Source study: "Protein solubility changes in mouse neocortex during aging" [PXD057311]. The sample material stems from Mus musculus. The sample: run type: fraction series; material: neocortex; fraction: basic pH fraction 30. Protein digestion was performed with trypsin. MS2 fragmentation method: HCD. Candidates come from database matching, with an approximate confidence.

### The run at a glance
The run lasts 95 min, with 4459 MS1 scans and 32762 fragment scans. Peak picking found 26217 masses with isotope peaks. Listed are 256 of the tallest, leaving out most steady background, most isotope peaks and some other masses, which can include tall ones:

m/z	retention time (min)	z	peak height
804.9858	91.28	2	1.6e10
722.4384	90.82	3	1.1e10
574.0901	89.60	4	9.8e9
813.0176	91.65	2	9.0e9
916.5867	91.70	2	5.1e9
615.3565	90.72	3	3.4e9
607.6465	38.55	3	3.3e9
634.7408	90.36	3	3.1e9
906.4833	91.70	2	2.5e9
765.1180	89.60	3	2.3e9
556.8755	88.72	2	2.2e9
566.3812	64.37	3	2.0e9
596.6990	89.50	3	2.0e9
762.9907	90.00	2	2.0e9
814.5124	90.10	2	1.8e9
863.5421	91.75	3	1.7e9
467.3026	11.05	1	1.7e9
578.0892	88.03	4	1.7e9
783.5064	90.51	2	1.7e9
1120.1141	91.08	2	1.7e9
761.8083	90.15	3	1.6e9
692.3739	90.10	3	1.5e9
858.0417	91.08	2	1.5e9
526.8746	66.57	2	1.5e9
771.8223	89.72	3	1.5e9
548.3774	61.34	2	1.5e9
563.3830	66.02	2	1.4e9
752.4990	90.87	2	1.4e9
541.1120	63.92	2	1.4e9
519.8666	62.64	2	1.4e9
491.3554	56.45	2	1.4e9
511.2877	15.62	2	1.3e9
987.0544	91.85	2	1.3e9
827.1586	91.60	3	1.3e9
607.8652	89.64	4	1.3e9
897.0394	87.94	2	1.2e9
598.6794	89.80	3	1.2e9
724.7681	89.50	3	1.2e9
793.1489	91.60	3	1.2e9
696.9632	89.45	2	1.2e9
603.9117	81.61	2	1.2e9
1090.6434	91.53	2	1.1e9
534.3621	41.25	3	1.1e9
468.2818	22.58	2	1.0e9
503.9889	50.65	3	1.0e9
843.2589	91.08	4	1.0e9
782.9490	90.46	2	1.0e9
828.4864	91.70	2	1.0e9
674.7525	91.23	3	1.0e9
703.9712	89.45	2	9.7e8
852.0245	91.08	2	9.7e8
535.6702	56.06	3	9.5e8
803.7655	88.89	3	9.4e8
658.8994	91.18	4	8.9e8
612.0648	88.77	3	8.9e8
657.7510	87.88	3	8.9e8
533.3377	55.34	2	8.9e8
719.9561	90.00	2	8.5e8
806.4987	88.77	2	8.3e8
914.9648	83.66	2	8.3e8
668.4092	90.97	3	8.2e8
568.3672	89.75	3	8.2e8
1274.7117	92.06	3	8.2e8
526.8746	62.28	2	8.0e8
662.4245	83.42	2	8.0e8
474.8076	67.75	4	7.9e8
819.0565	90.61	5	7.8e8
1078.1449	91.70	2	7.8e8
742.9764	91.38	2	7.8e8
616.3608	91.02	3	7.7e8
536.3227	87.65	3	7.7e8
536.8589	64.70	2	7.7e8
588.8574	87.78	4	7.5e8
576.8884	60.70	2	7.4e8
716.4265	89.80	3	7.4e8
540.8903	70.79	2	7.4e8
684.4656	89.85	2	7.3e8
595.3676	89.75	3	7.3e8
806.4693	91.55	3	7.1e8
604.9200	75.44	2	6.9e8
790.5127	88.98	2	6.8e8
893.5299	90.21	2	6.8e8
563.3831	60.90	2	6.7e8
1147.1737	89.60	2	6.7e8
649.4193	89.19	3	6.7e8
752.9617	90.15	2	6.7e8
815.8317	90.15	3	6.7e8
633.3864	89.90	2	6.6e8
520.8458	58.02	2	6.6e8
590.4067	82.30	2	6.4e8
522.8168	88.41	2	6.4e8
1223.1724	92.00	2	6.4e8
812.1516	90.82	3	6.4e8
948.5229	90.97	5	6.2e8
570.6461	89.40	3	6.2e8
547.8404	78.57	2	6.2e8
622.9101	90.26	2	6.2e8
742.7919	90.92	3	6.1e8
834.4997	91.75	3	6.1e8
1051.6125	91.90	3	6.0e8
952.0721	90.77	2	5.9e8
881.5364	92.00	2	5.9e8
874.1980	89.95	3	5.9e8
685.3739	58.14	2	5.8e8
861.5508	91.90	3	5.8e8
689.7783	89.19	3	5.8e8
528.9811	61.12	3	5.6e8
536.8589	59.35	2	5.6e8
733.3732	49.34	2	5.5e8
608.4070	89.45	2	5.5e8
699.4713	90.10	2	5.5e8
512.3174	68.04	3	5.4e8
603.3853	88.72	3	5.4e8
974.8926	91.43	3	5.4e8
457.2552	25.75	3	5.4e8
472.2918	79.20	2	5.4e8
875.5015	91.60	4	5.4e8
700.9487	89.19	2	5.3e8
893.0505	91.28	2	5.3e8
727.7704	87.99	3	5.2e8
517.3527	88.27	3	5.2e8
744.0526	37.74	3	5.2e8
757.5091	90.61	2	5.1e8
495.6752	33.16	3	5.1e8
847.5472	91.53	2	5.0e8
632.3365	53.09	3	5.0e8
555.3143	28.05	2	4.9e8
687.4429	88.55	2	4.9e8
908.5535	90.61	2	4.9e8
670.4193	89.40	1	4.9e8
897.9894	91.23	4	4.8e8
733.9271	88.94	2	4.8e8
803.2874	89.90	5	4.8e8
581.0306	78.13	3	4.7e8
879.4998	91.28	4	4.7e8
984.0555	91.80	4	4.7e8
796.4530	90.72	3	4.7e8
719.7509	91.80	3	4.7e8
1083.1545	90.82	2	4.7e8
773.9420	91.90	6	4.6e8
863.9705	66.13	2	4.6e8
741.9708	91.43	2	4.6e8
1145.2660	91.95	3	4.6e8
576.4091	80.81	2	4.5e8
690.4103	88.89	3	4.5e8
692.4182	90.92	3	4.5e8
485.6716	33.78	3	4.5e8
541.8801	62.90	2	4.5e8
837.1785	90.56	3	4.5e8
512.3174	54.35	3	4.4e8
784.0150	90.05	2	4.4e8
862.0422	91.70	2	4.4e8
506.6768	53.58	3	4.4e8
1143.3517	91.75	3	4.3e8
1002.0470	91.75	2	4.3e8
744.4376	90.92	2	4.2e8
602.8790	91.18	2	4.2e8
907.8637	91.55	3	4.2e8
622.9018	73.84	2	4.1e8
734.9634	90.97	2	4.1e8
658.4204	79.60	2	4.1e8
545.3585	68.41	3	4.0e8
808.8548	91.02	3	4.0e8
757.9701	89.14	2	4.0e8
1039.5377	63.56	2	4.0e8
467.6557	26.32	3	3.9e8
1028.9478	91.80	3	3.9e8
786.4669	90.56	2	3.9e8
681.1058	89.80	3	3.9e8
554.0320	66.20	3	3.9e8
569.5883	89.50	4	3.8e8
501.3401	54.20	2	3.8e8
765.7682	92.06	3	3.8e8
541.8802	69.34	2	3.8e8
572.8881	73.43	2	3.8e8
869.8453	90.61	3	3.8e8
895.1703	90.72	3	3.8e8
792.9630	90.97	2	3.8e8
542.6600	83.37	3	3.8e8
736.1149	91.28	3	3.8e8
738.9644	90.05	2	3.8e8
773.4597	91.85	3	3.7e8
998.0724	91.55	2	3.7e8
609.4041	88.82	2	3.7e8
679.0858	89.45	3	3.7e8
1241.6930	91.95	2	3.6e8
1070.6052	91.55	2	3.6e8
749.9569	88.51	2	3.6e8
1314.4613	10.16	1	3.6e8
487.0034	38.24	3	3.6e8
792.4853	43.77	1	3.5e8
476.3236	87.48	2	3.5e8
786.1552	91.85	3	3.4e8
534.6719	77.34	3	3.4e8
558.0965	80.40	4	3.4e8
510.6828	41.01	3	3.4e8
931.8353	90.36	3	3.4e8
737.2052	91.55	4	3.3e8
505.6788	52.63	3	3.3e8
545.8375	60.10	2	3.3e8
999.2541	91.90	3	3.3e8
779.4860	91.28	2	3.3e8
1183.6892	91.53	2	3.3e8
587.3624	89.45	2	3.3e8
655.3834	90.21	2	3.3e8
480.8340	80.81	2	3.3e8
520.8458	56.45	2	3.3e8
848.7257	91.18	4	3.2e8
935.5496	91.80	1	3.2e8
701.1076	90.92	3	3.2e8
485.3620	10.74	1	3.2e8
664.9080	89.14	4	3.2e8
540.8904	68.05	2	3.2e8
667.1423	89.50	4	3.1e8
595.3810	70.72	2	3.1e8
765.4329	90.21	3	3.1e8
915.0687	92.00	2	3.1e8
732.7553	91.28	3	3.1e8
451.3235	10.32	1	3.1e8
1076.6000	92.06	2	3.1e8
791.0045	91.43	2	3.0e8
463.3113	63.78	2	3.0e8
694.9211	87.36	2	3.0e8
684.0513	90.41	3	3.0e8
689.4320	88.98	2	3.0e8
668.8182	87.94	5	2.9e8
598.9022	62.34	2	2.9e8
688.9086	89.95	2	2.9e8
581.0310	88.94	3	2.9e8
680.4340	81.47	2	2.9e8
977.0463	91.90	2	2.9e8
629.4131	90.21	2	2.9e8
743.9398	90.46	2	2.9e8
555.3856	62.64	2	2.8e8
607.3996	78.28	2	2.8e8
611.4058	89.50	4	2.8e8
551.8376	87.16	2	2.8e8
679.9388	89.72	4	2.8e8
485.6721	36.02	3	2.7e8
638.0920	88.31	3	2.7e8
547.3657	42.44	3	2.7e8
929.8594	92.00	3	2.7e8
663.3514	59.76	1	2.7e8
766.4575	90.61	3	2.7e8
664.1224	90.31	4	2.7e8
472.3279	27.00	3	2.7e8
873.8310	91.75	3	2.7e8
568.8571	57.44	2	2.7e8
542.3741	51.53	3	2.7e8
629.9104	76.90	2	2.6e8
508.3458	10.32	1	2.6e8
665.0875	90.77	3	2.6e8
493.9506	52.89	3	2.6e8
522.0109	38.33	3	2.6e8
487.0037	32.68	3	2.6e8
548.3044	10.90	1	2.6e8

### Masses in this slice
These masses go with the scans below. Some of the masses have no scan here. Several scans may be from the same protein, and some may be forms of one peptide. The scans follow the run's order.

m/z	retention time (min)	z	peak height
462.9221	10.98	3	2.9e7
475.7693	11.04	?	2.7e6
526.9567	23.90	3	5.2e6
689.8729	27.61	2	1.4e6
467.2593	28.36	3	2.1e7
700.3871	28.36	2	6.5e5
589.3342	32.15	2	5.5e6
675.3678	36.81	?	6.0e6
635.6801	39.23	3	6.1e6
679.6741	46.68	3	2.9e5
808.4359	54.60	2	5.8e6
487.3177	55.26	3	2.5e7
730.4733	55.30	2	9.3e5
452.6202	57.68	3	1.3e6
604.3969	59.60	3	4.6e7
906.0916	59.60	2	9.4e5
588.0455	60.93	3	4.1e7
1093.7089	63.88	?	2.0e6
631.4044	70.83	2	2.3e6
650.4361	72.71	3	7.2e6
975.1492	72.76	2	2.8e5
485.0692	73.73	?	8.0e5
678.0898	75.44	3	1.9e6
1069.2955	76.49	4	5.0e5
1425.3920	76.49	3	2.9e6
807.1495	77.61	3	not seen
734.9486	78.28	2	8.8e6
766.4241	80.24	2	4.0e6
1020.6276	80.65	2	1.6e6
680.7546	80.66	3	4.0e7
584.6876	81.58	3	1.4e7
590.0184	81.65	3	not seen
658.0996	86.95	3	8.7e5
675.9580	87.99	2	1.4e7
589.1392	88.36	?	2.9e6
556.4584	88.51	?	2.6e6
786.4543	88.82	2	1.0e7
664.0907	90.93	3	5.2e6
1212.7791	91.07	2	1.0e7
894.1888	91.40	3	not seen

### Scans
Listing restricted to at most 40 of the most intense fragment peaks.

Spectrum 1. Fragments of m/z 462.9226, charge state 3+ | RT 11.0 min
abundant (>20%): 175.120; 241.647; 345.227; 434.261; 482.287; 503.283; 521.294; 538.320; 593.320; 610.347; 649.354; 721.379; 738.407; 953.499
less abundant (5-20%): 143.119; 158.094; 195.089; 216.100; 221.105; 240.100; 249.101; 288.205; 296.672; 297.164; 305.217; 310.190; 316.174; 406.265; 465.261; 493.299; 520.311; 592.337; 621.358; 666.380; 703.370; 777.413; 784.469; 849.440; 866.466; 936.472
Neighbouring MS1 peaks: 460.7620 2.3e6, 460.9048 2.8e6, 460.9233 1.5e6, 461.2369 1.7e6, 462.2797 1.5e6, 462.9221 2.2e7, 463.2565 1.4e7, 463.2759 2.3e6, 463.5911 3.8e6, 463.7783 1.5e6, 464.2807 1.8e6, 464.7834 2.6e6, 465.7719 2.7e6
Fragment assignments: 482.287 = y4, 434.261 = b1, 345.227 = y3, 175.120 = y1, 521.294 = b2, 649.354 = b3, 610.347 = y5, 593.320 = y5-NH3, 738.407 = y6, 241.647 = y4(2+), 503.283 = b2-H2O, 721.379 = y6-NH3, 953.499 = y8, 305.217 = cleaved tag, 777.413 = b4, 158.094 = y1-NH3, 621.358 = a3, 936.472 = y8-NH3, 406.265 = a1, 493.299 = a2, 465.261 = y4-NH3, 195.089 = int(HG), 216.100 = int(SQ), 297.164 = y5-NH3(2+), 866.466 = y7, 849.440 = y7-NH3, 288.205 = y2
Likeliest peptide: (tmtpro)-ESQQQHGLR
Conf.: almost certain

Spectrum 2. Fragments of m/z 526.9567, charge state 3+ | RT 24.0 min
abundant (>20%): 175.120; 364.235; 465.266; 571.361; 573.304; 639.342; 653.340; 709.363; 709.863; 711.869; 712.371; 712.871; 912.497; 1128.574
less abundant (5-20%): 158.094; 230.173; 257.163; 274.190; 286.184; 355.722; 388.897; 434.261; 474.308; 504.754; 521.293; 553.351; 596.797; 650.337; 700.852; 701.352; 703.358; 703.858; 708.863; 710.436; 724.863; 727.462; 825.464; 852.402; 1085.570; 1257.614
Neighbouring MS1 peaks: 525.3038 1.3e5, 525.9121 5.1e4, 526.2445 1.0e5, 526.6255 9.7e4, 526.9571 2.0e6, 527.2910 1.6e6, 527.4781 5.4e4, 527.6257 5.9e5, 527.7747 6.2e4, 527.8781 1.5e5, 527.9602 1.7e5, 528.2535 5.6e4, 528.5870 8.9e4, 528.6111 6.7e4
Fragment assignments: 175.120 = y1, 571.361 = y5, 364.235 = y6(2+), 573.304 = y10(2+), 465.266 = y8(2+), 1128.574 = y10-NH3, 912.497 = y8-NH3, 653.340 = b9(2+), 650.337 = b3, 710.436 = y6-NH3, 521.293 = b2, 158.094 = y1-NH3, 434.261 = b1, 596.797 = b8(2+), 474.308 = y4, 852.402 = b5, 504.754 = b6(2+), 727.462 = y6, 286.184 = y5(2+), 355.722 = y6-NH3(2+), 825.464 = y7-NH3, 553.351 = y5-H2O, 257.163 = y2-NH3, 274.190 = y2
Likeliest peptide: (tmtpro)-ESESDRPSLVR
Conf.: almost certain

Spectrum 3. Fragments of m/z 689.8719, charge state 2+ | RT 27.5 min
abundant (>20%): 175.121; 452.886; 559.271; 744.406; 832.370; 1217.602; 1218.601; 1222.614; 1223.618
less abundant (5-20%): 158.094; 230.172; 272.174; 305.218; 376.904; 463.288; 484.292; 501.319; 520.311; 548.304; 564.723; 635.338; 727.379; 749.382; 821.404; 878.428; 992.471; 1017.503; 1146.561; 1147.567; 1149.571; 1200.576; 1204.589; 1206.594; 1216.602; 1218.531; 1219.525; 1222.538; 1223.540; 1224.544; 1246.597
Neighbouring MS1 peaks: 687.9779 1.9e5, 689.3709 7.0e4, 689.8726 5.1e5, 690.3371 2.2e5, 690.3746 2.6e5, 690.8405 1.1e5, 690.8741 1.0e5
Fragment assignments: 744.406 = y6, 175.121 = y1, 501.319 = y4, 635.338 = b4, 992.471 = b7, 878.428 = b6, 305.218 = cleaved tag, 749.382 = b5, 727.379 = y6-NH3, 158.094 = y1-NH3, 463.288 = b2, 484.292 = y4-NH3, 1017.503 = y9, 520.311 = b3
Likeliest peptide: (tmtpro)-GTGDNENLVR
Conf.: almost certain

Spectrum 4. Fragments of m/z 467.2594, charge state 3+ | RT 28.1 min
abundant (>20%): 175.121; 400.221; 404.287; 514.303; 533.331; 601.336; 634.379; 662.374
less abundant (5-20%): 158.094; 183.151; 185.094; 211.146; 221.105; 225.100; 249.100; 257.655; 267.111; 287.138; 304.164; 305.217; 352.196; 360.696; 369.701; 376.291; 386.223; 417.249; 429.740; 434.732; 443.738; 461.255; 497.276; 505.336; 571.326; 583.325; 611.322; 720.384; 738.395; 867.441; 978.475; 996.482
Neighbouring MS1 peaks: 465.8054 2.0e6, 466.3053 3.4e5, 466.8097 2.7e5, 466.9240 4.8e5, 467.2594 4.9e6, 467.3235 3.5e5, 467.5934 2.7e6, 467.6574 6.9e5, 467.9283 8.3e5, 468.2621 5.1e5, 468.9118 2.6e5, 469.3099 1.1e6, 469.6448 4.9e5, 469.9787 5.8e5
Fragment assignments: 514.303 = y4, 662.374 = b3, 601.336 = y5, 533.331 = b2, 175.121 = y1, 404.287 = b1, 400.221 = b4(2+), 634.379 = a3, 738.395 = y6, 497.276 = y4-NH3, 996.482 = y8, 417.249 = y3, 183.151 = int(PL-CO), 225.100 = int(HS), 376.291 = a1, 304.164 = y2, 305.217 = cleaved tag, 461.255 = precursor-H2O(3+), 443.738 = b5(2+), 267.111 = int(EH), 257.655 = y4(2+), 978.475 = y8-H2O, 360.696 = y6-H2O(2+), 211.146 = int(PL), 249.100 = int(EH-H2O), 720.384 = y6-H2O, 867.441 = y7, 505.336 = a2, 369.701 = y6(2+), 287.138 = y2-NH3, 434.732 = b5-H2O(2+), 583.325 = y5-H2O, 185.094 = int(SP), 158.094 = y1-NH3
Likeliest peptide: (tmtpro)-VEEHSPLER
Conf.: almost certain

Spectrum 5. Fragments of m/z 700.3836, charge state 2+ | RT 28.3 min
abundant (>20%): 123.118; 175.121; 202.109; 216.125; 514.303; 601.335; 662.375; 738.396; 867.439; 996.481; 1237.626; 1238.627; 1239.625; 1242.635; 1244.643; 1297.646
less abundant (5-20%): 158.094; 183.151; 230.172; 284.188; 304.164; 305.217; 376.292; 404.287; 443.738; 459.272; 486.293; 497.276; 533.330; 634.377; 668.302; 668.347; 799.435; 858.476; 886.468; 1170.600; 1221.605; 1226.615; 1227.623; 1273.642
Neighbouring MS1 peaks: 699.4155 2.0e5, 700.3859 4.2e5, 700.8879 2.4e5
The same neutral mass as scan 4, in a different charge state and at about the same time. Shared peaks include that scan's b5(2+), y1, y2, y4, y5, y6, y7 and y8.
Fragment assignments: 175.121 = y1, 738.396 = y6, 662.375 = b3, 996.481 = y8, 867.439 = y7, 514.303 = y4, 601.335 = y5, 304.164 = y2, 497.276 = y4-NH3, 404.287 = b1, 886.468 = b5, 533.330 = b2, 376.292 = a1, 799.435 = b4, 634.377 = a3, 158.094 = y1-NH3, 858.476 = a5, 305.217 = cleaved tag, 443.738 = b5(2+)
Likeliest peptide: (tmtpro)-VEEHSPLER
Conf.: almost certain

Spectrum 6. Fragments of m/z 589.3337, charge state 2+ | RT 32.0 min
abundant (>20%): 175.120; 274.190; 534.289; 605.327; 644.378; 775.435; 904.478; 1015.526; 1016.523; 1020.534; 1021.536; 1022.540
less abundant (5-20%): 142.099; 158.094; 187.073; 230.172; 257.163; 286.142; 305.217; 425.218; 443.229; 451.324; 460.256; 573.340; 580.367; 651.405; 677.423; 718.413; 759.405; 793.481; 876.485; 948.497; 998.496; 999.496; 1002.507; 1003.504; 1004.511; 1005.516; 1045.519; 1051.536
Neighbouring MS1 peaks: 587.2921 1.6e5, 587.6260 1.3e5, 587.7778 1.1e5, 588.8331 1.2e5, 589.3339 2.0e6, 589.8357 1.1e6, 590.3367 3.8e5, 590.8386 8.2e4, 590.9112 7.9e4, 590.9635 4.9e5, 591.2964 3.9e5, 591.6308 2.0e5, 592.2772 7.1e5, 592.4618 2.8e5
Fragment assignments: 644.378 = y6, 274.190 = y2, 175.120 = y1, 904.478 = b6, 605.327 = b3, 534.289 = b2, 775.435 = b5, 257.163 = y2-NH3, 718.413 = b4, 158.094 = y1-NH3, 187.073 = int(DA), 460.256 = y4, 876.485 = a6, 759.405 = y7, 286.142 = int(GEV), 443.229 = y4-NH3, 305.217 = cleaved tag, 573.340 = y5
Likeliest peptide: (tmtpro)-NDAIGEVR
Conf.: almost certain

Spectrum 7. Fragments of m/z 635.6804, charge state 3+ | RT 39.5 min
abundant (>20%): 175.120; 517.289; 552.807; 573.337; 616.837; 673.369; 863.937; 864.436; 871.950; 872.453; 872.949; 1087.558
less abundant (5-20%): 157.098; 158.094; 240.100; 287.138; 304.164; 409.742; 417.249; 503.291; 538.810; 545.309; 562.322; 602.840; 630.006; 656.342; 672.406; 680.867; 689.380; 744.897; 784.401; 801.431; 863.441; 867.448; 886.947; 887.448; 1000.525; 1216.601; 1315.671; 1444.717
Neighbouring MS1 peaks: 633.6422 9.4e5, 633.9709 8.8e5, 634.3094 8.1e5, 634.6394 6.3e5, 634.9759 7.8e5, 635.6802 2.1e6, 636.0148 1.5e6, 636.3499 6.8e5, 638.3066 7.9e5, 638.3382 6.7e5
Fragment assignments: 175.120 = y1, 1087.558 = y9, 517.289 = b6(2+), 616.837 = b8(2+), 673.369 = y5, 573.337 = b2-NH3, 552.807 = b7(2+), 672.406 = b3-NH3, 680.867 = b9(2+), 744.897 = b10(2+), 630.006 = precursor-NH3(3+), 801.431 = y6, 545.309 = y4, 1216.601 = y10, 417.249 = y3, 304.164 = y2, 1315.671 = y11, 1444.717 = y12, 409.742 = b4(2+), 1000.525 = y8, 656.342 = y5-NH3, 784.401 = y6-NH3, 287.138 = y2-NH3, 158.094 = y1-NH3
Likeliest peptide: (tmtpro)-REVESQAQQQLER
Conf.: almost certain

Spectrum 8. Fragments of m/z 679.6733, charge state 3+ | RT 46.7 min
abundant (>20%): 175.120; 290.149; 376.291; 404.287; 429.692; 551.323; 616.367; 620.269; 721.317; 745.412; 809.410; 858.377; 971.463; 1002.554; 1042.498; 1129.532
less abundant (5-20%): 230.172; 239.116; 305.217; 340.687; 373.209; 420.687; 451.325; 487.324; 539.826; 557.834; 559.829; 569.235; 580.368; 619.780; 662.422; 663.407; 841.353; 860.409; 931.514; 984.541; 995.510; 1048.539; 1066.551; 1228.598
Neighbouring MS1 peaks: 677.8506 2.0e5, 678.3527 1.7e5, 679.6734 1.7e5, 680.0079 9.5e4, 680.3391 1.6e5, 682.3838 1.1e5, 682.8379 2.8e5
Fragment assignments: 858.377 = y7, 290.149 = y2, 721.317 = y6, 175.120 = y1, 809.410 = b4, 745.412 = b4-CH4SO, 620.269 = y5, 404.287 = b1, 1129.532 = y10, 429.692 = y7(2+), 971.463 = y8, 616.367 = b3-CH4SO, 551.323 = b2, 376.291 = a1, 1042.498 = y9, 1002.554 = b7-CH4SO, 420.687 = y7-H2O(2+), 1066.551 = b7, 1048.539 = b7-H2O, 239.116 = int(HT), 841.353 = y7-NH3, 305.217 = cleaved tag, 487.324 = b2-CH4SO, 995.510 = b6, 931.514 = b6-CH4SO, 1228.598 = y11
Likeliest peptide: (tmtpro)-VM(ox)EEVSAIHTSQDDR
Conf.: almost certain

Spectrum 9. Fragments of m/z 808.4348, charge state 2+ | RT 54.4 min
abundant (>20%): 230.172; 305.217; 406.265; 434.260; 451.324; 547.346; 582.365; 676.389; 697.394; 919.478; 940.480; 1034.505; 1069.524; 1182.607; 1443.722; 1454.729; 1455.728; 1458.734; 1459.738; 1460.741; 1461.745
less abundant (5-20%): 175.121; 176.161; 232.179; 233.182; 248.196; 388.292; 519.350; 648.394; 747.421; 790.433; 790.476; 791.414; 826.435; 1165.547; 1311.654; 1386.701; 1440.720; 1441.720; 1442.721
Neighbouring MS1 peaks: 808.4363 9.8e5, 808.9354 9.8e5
Fragment assignments: 1034.505 = b6, 434.260 = b1, 582.365 = y2, 451.324 = y1, 676.389 = b3, 547.346 = b2, 305.217 = cleaved tag, 697.394 = y3, 940.480 = y5, 919.478 = b5, 406.265 = a1, 1069.524 = y6, 1182.607 = y7, 1165.547 = b7, 826.435 = y4, 519.350 = a2, 790.433 = b4, 648.394 = a3
Likeliest peptide: (tmtpro)-EIENEDMK(tmtpro)
Conf.: almost certain

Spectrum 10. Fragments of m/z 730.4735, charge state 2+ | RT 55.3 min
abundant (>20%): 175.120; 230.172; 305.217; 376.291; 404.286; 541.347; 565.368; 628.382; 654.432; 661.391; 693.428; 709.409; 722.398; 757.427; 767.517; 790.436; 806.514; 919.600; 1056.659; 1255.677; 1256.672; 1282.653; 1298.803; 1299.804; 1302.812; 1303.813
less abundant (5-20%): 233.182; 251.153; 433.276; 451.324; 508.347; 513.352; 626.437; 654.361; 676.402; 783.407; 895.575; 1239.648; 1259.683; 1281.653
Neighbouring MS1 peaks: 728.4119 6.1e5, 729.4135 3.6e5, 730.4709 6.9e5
Fragment assignments: 404.286 = b1, 541.347 = b2, 654.432 = b3, 806.514 = y5, 565.368 = y3, 767.517 = b4, 305.217 = cleaved tag, 693.428 = y4, 1056.659 = y7, 376.291 = a1, 919.600 = y6, 513.352 = a2, 451.324 = y1, 251.153 = int(HL), 895.575 = b5, 626.437 = a3, 676.402 = y4-NH3, 508.347 = y2
Likeliest peptide: (tmtpro)-VHLLQGGK(tmtpro)
Conf.: almost certain

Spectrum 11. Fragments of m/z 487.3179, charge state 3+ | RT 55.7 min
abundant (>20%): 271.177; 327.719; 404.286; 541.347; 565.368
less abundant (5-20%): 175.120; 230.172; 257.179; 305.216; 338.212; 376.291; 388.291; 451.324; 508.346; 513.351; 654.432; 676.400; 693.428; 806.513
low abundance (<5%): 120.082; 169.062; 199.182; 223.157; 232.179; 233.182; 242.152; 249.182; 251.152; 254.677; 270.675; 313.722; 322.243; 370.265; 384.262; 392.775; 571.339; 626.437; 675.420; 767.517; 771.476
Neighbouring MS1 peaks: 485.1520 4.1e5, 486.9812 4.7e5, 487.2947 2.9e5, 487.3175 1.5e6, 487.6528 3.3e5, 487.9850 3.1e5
Same neutral mass as scan 10, at another charge and at about the same time. Shared peaks include that scan's b2, b3, b4, y1, y2, y3, y4 and y5.
Fragment assignments: 541.347 = b2, 271.177 = b2(2+), 404.286 = b1, 565.368 = y3, 327.719 = b3(2+), 693.428 = y4, 676.400 = y4-NH3, 654.432 = b3, 305.216 = cleaved tag, 513.351 = a2, 508.346 = y2, 451.324 = y1, 806.513 = y5, 376.291 = a1, 251.152 = int(HL), 767.517 = b4, 626.437 = a3, 675.420 = y4-H2O, 254.677 = y2(2+), 384.262 = b4(2+), 242.152 = int(LQ), 223.157 = int(HL-CO)
Likeliest peptide: (tmtpro)-VHLLQGGK(tmtpro)
Conf.: almost certain

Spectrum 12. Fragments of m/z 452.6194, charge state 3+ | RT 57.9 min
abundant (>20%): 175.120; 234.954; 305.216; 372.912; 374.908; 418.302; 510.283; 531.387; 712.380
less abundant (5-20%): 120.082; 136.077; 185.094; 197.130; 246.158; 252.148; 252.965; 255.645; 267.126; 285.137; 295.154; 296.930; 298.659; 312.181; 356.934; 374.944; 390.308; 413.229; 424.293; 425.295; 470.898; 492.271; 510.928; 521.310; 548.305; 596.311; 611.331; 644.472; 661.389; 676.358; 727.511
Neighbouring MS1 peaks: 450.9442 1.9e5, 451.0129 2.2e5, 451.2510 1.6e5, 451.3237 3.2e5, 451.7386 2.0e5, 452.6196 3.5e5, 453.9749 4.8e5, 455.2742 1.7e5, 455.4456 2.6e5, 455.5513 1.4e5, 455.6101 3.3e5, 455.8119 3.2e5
Fragment assignments: 531.387 = b2, 418.302 = b1, 510.283 = y4, 175.120 = y1, 305.216 = cleaved tag, 712.380 = y6, 644.472 = b3, 413.229 = y3, 255.645 = y4(2+), 312.181 = y2, 727.511 = b4-H2O, 390.308 = a1, 611.331 = y5, 295.154 = y2-NH3, 492.271 = y4-H2O
Likeliest peptide: (tmtpro)-LLLTTPTHR
Conf.: almost certain

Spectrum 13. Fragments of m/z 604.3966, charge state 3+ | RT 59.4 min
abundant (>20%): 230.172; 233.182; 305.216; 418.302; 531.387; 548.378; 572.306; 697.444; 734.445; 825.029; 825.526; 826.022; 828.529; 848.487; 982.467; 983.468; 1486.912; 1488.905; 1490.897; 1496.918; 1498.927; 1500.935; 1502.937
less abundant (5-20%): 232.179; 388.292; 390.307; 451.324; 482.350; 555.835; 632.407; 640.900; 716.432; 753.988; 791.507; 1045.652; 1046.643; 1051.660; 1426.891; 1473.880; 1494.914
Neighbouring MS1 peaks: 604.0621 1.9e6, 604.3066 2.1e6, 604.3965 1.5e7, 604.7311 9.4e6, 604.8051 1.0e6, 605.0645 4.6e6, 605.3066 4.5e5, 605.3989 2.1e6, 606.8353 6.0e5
Fragment assignments: 418.302 = b1, 548.378 = y2, 848.487 = y5, 305.216 = cleaved tag, 531.387 = b2, 697.444 = y7(2+), 734.445 = y4, 390.307 = a1, 482.350 = b3(2+), 640.900 = y6(2+), 632.407 = b6(2+), 716.432 = y4-H2O, 451.324 = y1
Likeliest peptide: (tmtpro)-ILK(tmtpro)NEGPK(tmtpro)
Conf.: almost certain

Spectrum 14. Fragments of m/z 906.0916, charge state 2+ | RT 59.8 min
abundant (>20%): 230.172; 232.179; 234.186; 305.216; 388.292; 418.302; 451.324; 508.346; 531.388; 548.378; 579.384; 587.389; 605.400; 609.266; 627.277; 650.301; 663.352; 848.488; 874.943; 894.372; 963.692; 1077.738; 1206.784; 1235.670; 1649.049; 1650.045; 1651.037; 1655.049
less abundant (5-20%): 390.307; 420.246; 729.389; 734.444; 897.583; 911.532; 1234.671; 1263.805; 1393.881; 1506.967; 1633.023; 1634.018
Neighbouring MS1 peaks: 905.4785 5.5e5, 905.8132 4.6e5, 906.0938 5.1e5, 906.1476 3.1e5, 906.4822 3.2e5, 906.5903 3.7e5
The same neutral mass as scan 13, in a different charge state and at about the same time. Recurring here: that scan's b1, b2, y1, y2, y4 and y5.
Fragment assignments: 305.216 = cleaved tag, 418.302 = b1, 605.400 = y3, 548.378 = y2, 1206.784 = b5, 848.488 = y5, 963.692 = b3, 531.388 = b2, 451.324 = y1, 587.389 = y3-H2O, 1077.738 = b4, 1393.881 = y7, 1263.805 = b6, 897.583 = precursor-NH3(2+), 390.307 = a1, 734.444 = y4
Likeliest peptide: (tmtpro)-ILK(tmtpro)NEGPK(tmtpro)
Conf.: almost certain

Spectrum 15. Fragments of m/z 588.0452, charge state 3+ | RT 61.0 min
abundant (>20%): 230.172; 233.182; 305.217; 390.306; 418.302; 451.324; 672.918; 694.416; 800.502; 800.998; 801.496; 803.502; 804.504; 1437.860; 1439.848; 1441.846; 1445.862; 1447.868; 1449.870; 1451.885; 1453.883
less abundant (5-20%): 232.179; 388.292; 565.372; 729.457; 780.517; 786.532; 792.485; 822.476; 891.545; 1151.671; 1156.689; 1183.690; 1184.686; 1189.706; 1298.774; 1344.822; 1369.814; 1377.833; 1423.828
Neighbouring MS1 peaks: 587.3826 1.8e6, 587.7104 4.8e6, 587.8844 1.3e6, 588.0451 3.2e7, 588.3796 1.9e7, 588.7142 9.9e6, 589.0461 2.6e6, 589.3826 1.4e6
Fragment assignments: 418.302 = b1, 305.217 = cleaved tag, 451.324 = y1, 672.918 = y6(2+), 390.306 = a1, 694.416 = b3, 565.372 = b2, 822.476 = b4, 1344.822 = y6
Likeliest peptide: (tmtpro)-IFEQGK(tmtpro)K(tmtpro)
Conf.: almost certain

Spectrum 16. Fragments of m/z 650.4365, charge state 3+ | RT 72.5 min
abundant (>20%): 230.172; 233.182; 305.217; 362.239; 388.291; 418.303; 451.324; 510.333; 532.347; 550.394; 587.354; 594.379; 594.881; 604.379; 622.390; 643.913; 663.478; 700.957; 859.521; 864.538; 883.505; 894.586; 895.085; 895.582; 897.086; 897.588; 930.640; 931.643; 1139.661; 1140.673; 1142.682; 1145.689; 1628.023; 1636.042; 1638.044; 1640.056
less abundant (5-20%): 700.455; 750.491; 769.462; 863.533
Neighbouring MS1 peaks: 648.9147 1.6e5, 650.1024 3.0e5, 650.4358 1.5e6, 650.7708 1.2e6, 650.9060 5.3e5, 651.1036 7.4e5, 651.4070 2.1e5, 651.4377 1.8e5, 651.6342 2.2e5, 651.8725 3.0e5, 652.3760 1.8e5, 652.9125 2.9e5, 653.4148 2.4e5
Fragment assignments: 451.324 = y1, 305.217 = cleaved tag, 931.643 = y6 13C, 930.640 = y6, 663.478 = y3, 510.333 = b4(2+), 550.394 = y2, 362.239 = b1, 643.913 = b7(2+), 700.957 = b8(2+) 13C, 587.354 = b3, 594.379 = b6(2+), 700.455 = b8(2+)
Likeliest peptide: (tmtpro)-GPQK(tmtpro)PAVLVK(tmtpro)
Conf.: almost certain

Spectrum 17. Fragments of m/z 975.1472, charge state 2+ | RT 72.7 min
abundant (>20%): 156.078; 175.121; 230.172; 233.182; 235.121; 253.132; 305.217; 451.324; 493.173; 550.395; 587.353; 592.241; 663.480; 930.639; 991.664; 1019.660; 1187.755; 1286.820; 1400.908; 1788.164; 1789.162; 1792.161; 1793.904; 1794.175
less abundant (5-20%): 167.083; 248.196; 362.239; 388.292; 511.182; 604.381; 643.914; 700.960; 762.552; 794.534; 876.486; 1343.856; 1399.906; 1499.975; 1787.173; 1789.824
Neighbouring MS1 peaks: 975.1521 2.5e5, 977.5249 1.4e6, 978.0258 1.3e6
Same neutral mass as scan 16, in a different charge state and at about the same time. The peaks in common include that scan's b1, b3, b7(2+), y1, y2, y3 and y6.
Fragment assignments: 930.639 = y6, 1019.660 = b4, 451.324 = y1, 305.217 = cleaved tag, 991.664 = a4, 550.395 = y2, 587.353 = b3, 663.480 = y3, 1286.820 = b7, 1187.755 = b6, 1400.908 = b8 13C, 362.239 = b1, 1399.906 = b8, 794.534 = y9(2+), 643.914 = b7(2+), 762.552 = y4
Likeliest peptide: (tmtpro)-GPQK(tmtpro)PAVLVK(tmtpro)
Conf.: almost certain

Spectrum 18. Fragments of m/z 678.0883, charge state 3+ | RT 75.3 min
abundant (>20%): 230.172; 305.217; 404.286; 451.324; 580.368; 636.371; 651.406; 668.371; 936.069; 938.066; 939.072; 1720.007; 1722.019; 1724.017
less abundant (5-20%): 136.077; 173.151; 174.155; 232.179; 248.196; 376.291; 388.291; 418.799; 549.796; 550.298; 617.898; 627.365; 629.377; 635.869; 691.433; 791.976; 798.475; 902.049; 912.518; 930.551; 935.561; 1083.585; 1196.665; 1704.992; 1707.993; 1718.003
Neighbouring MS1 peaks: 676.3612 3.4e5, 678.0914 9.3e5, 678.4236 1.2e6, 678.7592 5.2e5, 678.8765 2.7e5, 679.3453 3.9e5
Fragment assignments: 451.324 = y1, 305.217 = cleaved tag, 404.286 = b1, 651.406 = y3, 580.368 = y2, 617.898 = b6(2+), 376.291 = a1, 1083.585 = y7, 798.475 = y4, 691.433 = b7(2+), 1196.665 = y8, 912.518 = y5, 418.799 = b2(2+)
Likeliest peptide: (tmtpro)-VK(tmtpro)LGNNFAEK(tmtpro)
Conf.: almost certain

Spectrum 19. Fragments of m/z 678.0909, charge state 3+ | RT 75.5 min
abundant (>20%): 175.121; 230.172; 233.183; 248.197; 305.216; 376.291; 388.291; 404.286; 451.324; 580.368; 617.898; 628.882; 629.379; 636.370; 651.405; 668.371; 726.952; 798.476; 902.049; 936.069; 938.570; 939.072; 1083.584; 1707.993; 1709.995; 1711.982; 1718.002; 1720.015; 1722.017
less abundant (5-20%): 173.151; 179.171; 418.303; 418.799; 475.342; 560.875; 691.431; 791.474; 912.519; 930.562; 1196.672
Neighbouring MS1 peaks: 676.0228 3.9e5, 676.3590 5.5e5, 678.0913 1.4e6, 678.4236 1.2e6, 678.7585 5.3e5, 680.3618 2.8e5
The same precursor as scan 18 and at about the same time. The peaks in common include scan 18's b7(2+), y1, y2, y3, y4, y5, y7 and y8.
Fragment assignments: 451.324 = y1, 305.216 = cleaved tag, 651.405 = y3, 404.286 = b1, 580.368 = y2, 617.898 = b6(2+), 1083.584 = y7, 798.476 = y4, 376.291 = a1, 726.952 = b8(2+), 912.519 = y5, 418.799 = b2(2+), 791.474 = b9(2+), 691.431 = b7(2+), 475.342 = b3(2+), 560.875 = b5(2+), 1196.672 = y8
Likeliest peptide: (tmtpro)-VK(tmtpro)LGNNFAEK(tmtpro)
Conf.: almost certain

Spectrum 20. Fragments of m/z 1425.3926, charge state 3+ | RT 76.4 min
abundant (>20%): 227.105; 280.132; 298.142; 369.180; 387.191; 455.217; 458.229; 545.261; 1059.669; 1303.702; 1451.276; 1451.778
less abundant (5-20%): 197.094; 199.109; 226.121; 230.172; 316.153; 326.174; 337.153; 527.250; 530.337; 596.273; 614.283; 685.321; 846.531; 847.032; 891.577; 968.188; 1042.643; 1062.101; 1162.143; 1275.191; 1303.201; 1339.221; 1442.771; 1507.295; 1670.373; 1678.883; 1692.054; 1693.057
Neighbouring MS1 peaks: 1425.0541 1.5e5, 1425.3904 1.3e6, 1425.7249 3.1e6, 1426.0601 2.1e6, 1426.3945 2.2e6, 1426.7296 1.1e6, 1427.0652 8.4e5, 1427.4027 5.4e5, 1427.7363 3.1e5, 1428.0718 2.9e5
Fragment assignments: 369.180 = b4-H2O, 458.229 = b5, 387.191 = b4, 1059.669 = y7, 1451.778 = y22(2+) 13C, 298.142 = b3-H2O, 1303.702 = y19(2+) 13C, 545.261 = b6, 227.105 = int(EP), 1451.276 = y22(2+), 455.217 = int(EPEV), 685.321 = b8-H2O, 316.153 = b3, 614.283 = b7-H2O, 326.174 = int(PEV), 1693.057 = y10 13C, 527.250 = b6-H2O, 847.032 = y10(2+) 13C, 1303.201 = y19(2+), 226.121 = int(PQ), 846.531 = y10(2+), 1692.054 = y10, 891.577 = y5, 530.337 = y7(2+), 1042.643 = y7-NH3, 197.094 = b2-H2O, 199.109 = int(EP-CO), 1442.771 = y22-NH3(2+), 1507.295 = y23-NH3(2+)
Likeliest peptide: (ac)-ATTAASSASEPEVEPQAGPEAEGEEDEAK(tmtpro)PAGVQRK(tmtpro)
Conf.: highly likely

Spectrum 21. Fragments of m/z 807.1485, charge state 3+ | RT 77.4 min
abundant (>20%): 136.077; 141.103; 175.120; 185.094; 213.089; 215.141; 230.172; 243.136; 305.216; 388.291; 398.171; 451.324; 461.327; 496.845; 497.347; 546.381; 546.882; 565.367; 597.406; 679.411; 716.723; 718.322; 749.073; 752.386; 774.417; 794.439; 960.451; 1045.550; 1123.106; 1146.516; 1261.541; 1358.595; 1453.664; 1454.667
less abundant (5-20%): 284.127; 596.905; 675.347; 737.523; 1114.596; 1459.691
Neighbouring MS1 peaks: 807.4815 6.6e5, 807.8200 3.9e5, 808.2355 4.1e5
Fragment assignments: 451.324 = y1, 794.439 = y4, 136.077 = imm(Y), 497.347 = b4(2+) 13C, 546.882 = b5(2+) 13C, 546.381 = b5(2+), 496.845 = b4(2+), 305.216 = cleaved tag, 461.327 = b3(2+), 679.411 = y3, 565.367 = y2, 596.905 = b6(2+), 737.523 = b1
Likeliest peptide: (tmtpro)-K(tmtpro)LAAVTYNGVDNNK(tmtpro)
Conf.: almost certain

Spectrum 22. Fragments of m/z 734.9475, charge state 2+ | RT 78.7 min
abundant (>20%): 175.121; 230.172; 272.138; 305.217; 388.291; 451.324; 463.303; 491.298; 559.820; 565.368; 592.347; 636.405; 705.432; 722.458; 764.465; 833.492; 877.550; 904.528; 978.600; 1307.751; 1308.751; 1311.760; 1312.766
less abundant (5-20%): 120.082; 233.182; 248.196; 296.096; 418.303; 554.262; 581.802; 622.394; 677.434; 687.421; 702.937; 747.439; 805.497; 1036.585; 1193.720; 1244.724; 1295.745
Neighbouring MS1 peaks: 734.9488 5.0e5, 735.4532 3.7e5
Fragment assignments: 305.217 = cleaved tag, 592.347 = b2, 833.492 = b4, 636.405 = y3, 565.368 = y2, 451.324 = y1, 491.298 = b1, 978.600 = y6, 904.528 = b5, 705.432 = b3, 463.303 = a1, 764.465 = y4, 877.550 = y5, 747.439 = y4-NH3, 687.421 = b3-H2O, 805.497 = a4, 677.434 = a3
Likeliest peptide: (tmtpro)-WTLQANK(tmtpro)
Conf.: almost certain

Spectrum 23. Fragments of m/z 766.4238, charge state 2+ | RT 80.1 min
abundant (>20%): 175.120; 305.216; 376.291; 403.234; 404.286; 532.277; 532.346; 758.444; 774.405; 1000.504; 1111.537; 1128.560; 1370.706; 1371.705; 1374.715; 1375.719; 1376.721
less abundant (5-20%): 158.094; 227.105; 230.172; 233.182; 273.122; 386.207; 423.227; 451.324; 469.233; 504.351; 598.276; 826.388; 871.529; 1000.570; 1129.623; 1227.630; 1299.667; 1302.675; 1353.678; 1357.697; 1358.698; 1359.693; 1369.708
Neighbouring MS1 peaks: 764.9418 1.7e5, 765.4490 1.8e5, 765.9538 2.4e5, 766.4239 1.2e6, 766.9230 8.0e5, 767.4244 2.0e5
Fragment assignments: 175.120 = y1, 1000.504 = y8, 532.346 = b2, 404.286 = b1, 532.277 = y4, 774.405 = y6, 758.444 = b4, 403.234 = y3, 1128.560 = y9, 376.291 = a1, 1111.537 = y9-NH3, 305.216 = cleaved tag, 273.122 = y2-NH3, 227.105 = int(PE), 871.529 = b5, 1000.570 = b6, 469.233 = int(PEIE), 598.276 = int(PEIEE), 386.207 = y3-NH3, 504.351 = a2, 158.094 = y1-NH3, 1129.623 = b7
Likeliest peptide: (tmtpro)-VQPEIEELDR
Conf.: almost certain

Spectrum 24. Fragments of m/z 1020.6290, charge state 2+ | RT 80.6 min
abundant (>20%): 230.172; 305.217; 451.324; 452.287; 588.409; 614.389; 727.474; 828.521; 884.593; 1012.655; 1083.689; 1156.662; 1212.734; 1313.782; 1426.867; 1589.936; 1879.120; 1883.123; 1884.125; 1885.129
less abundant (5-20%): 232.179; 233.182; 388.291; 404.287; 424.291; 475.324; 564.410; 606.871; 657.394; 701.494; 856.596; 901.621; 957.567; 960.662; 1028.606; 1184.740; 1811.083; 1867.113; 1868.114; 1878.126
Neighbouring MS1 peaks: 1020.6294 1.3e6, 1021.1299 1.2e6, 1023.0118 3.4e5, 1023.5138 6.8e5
Fragment assignments: 451.324 = y1, 614.389 = y2, 884.593 = b2, 1212.734 = b5, 1313.782 = b6, 1012.655 = b3, 1426.867 = b7, 305.217 = cleaved tag, 1589.936 = b8, 1083.689 = b4, 727.474 = y3, 452.287 = b1, 828.521 = y4, 1156.662 = y7, 1028.606 = y6, 957.567 = y5, 856.596 = a2, 657.394 = b6(2+), 424.291 = a1, 1184.740 = a5, 606.871 = b5(2+)
Likeliest peptide: (tmtpro)-FK(tmtpro)QAETLYK(tmtpro)
Conf.: almost certain

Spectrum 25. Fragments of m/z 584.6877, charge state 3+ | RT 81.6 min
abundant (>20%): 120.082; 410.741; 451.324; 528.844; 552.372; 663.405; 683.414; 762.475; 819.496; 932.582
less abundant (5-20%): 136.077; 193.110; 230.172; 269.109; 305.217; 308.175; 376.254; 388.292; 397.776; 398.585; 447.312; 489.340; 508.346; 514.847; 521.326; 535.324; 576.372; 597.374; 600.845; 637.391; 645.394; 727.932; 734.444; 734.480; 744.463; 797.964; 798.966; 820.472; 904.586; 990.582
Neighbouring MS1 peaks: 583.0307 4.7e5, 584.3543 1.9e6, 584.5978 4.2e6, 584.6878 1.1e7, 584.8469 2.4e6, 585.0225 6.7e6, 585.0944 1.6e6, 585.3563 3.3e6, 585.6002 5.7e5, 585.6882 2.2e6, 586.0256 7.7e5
Fragment assignments: 819.496 = b6, 552.372 = y2, 683.414 = y3, 932.582 = b7, 663.405 = b4, 451.324 = y1, 410.741 = y4(2+), 762.475 = b5, 376.254 = b1, 489.340 = b2, 269.109 = int(HM), 904.586 = a7, 645.394 = b4-H2O, 576.372 = b3, 305.217 = cleaved tag, 820.472 = y4, 535.324 = b8(2+), 990.582 = y6, 734.480 = a5, 308.175 = int(GLH), 744.463 = b5-H2O, 600.845 = b9(2+)
Likeliest peptide: (tmtpro)-ALSSVGLHMTK(tmtpro)
Conf.: almost certain

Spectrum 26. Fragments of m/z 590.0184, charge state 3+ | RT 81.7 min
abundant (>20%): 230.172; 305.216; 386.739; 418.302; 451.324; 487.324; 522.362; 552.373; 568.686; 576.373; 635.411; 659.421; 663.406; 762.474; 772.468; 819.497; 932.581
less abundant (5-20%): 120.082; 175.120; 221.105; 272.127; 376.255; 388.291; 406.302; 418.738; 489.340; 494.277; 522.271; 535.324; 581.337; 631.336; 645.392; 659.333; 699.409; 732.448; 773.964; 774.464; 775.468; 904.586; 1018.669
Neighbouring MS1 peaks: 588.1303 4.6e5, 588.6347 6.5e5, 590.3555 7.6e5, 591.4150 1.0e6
Compared with scan 25, this peptide measures about 15.99 Da heavier. The peaks in common include scan 25's b3, b4, b5, b6, b7, b8(2+), y1 and y2. Moved by the same mass, divided by the ion's charge: that scan's y3 to 699.409, y4(2+) to 418.738.
Fragment assignments: 819.497 = b6, 635.411 = a4, 932.581 = b7, 552.373 = y2, 451.324 = y1, 663.406 = b4, 305.216 = cleaved tag, 568.686 = precursor-CH4SO(3+), 772.468 = y4-CH4SO, 576.373 = b3, 762.474 = b5, 386.739 = y4-CH4SO(2+), 535.324 = b8(2+), 904.586 = a7, 376.255 = b1, 699.409 = y3, 489.340 = b2, 418.738 = y4(2+), 645.392 = b4-H2O
Likeliest peptide: (tmtpro)-ALSSVGLHM(ox)TK(tmtpro)
Conf.: almost certain

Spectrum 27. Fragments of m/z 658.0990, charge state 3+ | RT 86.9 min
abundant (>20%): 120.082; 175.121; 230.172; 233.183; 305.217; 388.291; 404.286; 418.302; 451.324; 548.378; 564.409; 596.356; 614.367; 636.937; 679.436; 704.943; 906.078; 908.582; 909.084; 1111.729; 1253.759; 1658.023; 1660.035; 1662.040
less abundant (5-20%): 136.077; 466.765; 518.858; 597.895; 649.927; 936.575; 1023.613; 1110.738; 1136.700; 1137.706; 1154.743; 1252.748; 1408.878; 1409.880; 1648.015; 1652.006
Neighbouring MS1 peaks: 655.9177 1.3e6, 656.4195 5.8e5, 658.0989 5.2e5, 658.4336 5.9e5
Fragment assignments: 451.324 = y1, 704.943 = b8(2+), 564.409 = y2, 305.217 = cleaved tag, 679.436 = y3, 404.286 = b1, 597.895 = b6(2+), 1023.613 = y7, 1137.706 = y8 13C, 1136.700 = y8, 1409.880 = b8 13C, 936.575 = y6, 1408.878 = b8, 518.858 = b4(2+)
Likeliest peptide: (tmtpro)-VK(tmtpro)LSGTVDIK(tmtpro)
Conf.: almost certain

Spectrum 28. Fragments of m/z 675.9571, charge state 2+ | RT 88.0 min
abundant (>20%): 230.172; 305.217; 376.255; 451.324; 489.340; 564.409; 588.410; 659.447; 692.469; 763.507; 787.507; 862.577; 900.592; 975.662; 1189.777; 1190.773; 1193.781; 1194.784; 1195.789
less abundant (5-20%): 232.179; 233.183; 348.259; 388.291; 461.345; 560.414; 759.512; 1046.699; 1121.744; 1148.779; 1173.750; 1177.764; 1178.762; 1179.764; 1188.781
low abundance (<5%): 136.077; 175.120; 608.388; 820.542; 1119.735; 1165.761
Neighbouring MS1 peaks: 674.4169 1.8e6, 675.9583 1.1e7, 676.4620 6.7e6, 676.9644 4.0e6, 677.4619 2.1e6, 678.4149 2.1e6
Fragment assignments: 489.340 = b2, 376.255 = b1, 588.410 = b3, 451.324 = y1, 763.507 = y4, 787.507 = b5, 659.447 = b4, 564.409 = y2, 692.469 = y3, 305.217 = cleaved tag, 900.592 = b6, 862.577 = y5, 975.662 = y6, 348.259 = a1, 560.414 = a3, 461.345 = a2, 759.512 = a5
Likeliest peptide: (tmtpro)-ALVAQLK(tmtpro)
Conf.: almost certain

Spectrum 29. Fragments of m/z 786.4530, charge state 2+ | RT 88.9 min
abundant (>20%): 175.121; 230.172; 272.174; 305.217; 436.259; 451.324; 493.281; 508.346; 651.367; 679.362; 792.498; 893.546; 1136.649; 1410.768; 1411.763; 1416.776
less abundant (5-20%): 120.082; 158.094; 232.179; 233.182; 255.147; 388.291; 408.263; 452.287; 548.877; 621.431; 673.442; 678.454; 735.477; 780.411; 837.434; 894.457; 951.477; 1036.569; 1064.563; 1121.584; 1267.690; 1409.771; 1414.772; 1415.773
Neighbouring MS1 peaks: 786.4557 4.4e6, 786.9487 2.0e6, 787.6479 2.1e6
Fragment assignments: 305.217 = cleaved tag, 436.259 = b1, 792.498 = y6, 508.346 = y2, 893.546 = y7, 493.281 = b2, 451.324 = y1, 679.362 = b3, 651.367 = a3, 1136.649 = y9, 951.477 = b7, 780.411 = b4, 408.263 = a1, 1064.563 = b8, 678.454 = y4, 735.477 = y5, 894.457 = b6, 621.431 = y3, 1036.569 = a8, 1121.584 = b9, 837.434 = b5
Likeliest peptide: (tmtpro)-MGWTGGGLGK(tmtpro)
Conf.: almost certain

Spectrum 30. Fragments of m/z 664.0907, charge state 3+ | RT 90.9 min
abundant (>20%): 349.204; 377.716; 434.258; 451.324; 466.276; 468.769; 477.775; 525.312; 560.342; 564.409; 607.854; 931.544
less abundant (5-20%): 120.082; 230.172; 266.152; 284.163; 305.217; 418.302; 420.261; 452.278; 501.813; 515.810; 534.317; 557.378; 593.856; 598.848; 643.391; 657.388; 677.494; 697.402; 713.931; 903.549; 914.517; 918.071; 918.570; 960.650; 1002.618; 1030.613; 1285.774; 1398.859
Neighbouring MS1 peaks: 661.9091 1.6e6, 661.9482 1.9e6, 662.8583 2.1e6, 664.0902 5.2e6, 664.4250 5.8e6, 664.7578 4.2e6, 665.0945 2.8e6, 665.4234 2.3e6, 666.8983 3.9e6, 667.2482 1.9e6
Fragment assignments: 451.324 = y1, 564.409 = y2, 466.276 = b5(2+), 931.544 = b5, 607.854 = b8(2+), 677.494 = y3, 657.388 = b9(2+), 1030.613 = b6, 960.650 = y6, 305.217 = cleaved tag, 284.163 = int(VPS), 903.549 = a5, 557.378 = b2-NH3, 1398.859 = y10-H2O, 515.810 = b6(2+), 914.517 = b5-NH3, 1002.618 = a6, 266.152 = int(VPS-H2O), 598.848 = b8-H2O(2+), 713.931 = b10(2+)
Likeliest peptide: (tmtpro)-RLPMEVPSVILK(tmtpro)
Conf.: almost certain

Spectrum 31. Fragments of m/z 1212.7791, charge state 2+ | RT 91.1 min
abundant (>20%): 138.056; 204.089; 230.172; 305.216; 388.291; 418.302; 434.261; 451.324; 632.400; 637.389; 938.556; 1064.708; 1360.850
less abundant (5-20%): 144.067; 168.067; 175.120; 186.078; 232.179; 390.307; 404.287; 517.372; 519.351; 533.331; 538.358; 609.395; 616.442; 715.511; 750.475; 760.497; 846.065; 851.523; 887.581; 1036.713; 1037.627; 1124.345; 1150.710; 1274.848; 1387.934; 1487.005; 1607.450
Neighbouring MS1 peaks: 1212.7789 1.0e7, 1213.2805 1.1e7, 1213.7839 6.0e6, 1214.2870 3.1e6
Fragment assignments: 1064.708 = b4, 451.324 = y1, 1360.850 = y10, 305.216 = cleaved tag, 434.261 = b1, 632.400 = b3, 637.389 = y3, 938.556 = y6, 533.331 = b2, 1387.934 = b7, 750.475 = y4, 1037.627 = y7, 1487.005 = b8, 1274.848 = b6, 1036.713 = a4, 1150.710 = y8, 851.523 = y5
Likeliest peptide: (tmtpro)-EVVK(tmtpro)PLLVSTLGEK(tmtpro)
Conf.: almost certain

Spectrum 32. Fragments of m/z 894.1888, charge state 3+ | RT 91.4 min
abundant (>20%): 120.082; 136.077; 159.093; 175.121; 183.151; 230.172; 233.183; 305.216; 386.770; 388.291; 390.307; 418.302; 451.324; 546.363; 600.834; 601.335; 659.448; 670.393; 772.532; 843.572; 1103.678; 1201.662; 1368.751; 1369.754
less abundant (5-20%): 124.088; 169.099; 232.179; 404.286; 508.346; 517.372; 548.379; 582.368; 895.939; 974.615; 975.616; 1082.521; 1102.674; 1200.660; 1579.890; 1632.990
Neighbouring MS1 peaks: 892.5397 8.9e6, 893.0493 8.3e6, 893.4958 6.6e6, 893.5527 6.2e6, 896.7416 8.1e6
Fragment assignments: 659.448 = b3, 843.572 = b5, 305.216 = cleaved tag, 418.302 = b1, 175.121 = y1, 1368.751 = y13, 601.335 = y11(2+) 13C, 546.363 = b2, 772.532 = b4, 600.834 = y11(2+), 1201.662 = y11 13C, 670.393 = y6, 390.307 = a1, 1200.660 = y11, 975.616 = b6 13C, 974.615 = b6, 1102.674 = b7
Likeliest peptide: (tmtpro)-IQLIAMQPIPAPPAQHPVLADR
Conf.: almost certain

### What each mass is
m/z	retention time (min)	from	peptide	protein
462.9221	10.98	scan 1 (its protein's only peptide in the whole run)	(tmtpro)-ESQQQHGLR	Srp68 (rests on one peptide)
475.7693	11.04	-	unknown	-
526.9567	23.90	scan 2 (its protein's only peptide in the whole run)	(tmtpro)-ESESDRPSLVR	Eif4enif1 (rests on one peptide)
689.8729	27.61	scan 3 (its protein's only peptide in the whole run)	(tmtpro)-GTGDNENLVR	Phf14 (rests on one peptide)
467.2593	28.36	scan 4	(tmtpro)-VEEHSPLER	Cacnb3
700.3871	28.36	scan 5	(tmtpro)-VEEHSPLER	Cacnb3
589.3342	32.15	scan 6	(tmtpro)-NDAIGEVR	Syt5
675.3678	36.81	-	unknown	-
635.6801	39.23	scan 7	(tmtpro)-REVESQAQQQLER	Cacnb3
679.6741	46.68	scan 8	(tmtpro)-VM(ox)EEVSAIHTSQDDR	Apc
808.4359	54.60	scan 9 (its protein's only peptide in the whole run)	(tmtpro)-EIENEDMK(tmtpro)	Diaph1 (rests on one peptide)
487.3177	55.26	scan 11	(tmtpro)-VHLLQGGK(tmtpro)	Syt5
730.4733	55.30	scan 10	(tmtpro)-VHLLQGGK(tmtpro)	Syt5
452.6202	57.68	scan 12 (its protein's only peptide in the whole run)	(tmtpro)-LLLTTPTHR	Slit3 (rests on one peptide)
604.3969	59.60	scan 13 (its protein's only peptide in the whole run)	(tmtpro)-ILK(tmtpro)NEGPK(tmtpro)	Slc25a1 (rests on one peptide)
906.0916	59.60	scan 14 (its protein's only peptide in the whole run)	(tmtpro)-ILK(tmtpro)NEGPK(tmtpro)	Slc25a1 (rests on one peptide)
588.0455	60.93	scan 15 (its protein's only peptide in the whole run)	(tmtpro)-IFEQGK(tmtpro)K(tmtpro)	Grm7 (or a close relative) (rests on one peptide)
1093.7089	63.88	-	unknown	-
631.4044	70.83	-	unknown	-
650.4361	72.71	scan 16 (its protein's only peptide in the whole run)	(tmtpro)-GPQK(tmtpro)PAVLVK(tmtpro)	Dhodh (rests on one peptide)
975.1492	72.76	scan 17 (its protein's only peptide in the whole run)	(tmtpro)-GPQK(tmtpro)PAVLVK(tmtpro)	Dhodh (rests on one peptide)
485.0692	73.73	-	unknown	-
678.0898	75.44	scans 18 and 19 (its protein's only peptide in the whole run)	(tmtpro)-VK(tmtpro)LGNNFAEK(tmtpro)	Nsg1 (rests on one peptide)
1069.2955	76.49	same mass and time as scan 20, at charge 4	(ac)-ATTAASSASEPEVEPQAGPEAEGEEDEAK(tmtpro)PAGVQRK(tmtpro)	Sart3
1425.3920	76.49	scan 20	(ac)-ATTAASSASEPEVEPQAGPEAEGEEDEAK(tmtpro)PAGVQRK(tmtpro)	Sart3
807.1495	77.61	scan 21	(tmtpro)-K(tmtpro)LAAVTYNGVDNNK(tmtpro)	Septin7
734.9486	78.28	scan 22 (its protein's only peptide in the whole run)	(tmtpro)-WTLQANK(tmtpro)	Slc15a2 (rests on one peptide)
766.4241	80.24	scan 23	(tmtpro)-VQPEIEELDR	Syt5
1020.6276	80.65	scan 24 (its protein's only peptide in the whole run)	(tmtpro)-FK(tmtpro)QAETLYK(tmtpro)	Klc1 (rests on one peptide)
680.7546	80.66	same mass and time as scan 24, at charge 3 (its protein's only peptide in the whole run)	(tmtpro)-FK(tmtpro)QAETLYK(tmtpro)	Klc1 (rests on one peptide)
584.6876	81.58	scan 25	(tmtpro)-ALSSVGLHMTK(tmtpro)	Sart3
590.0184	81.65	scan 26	(tmtpro)-ALSSVGLHM(ox)TK(tmtpro)	Sart3
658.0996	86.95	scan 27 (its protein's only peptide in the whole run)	(tmtpro)-VK(tmtpro)LSGTVDIK(tmtpro)	Tdrd3 (rests on one peptide)
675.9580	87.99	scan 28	(tmtpro)-ALVAQLK(tmtpro)	Apc
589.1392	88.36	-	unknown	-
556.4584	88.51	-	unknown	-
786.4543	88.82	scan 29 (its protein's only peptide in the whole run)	(tmtpro)-MGWTGGGLGK(tmtpro)	Nkrf (rests on one peptide)
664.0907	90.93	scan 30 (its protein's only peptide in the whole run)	(tmtpro)-RLPMEVPSVILK(tmtpro)	Fam120c (rests on one peptide)
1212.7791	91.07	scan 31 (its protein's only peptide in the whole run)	(tmtpro)-EVVK(tmtpro)PLLVSTLGEK(tmtpro)	Mecp2 (rests on one peptide)
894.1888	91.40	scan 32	(tmtpro)-IQLIAMQPIPAPPAQHPVLADR	Kiaa1549

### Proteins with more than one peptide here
- Scans 4, 5 and 7: 2 peptides of Voltage-dependent L-type calcium channel subunit beta-3 (Cacnb3, P54285). These scans cover residues 42-54 and 389-397 of its 484 residues.
- Scans 6, 10, 11 and 23: 3 peptides of Synaptotagmin-5 (Syt5, Q9R0N5). These scans cover residues 85-94, 204-211 and 281-288 of its 386 residues.
- Scans 8 and 28: 2 peptides of Adenomatous polyposis coli protein (Apc, Q61315). These scans cover residues 526-532 and 888-902 of its 2845 residues.
- Scans 20, 25 and 26: 2 peptides of Spliceosome associated factor 3, U4/U6 recycling protein (Sart3, Q9JLI8). These scans cover residues 2-37 and 214-224 of its 962 residues.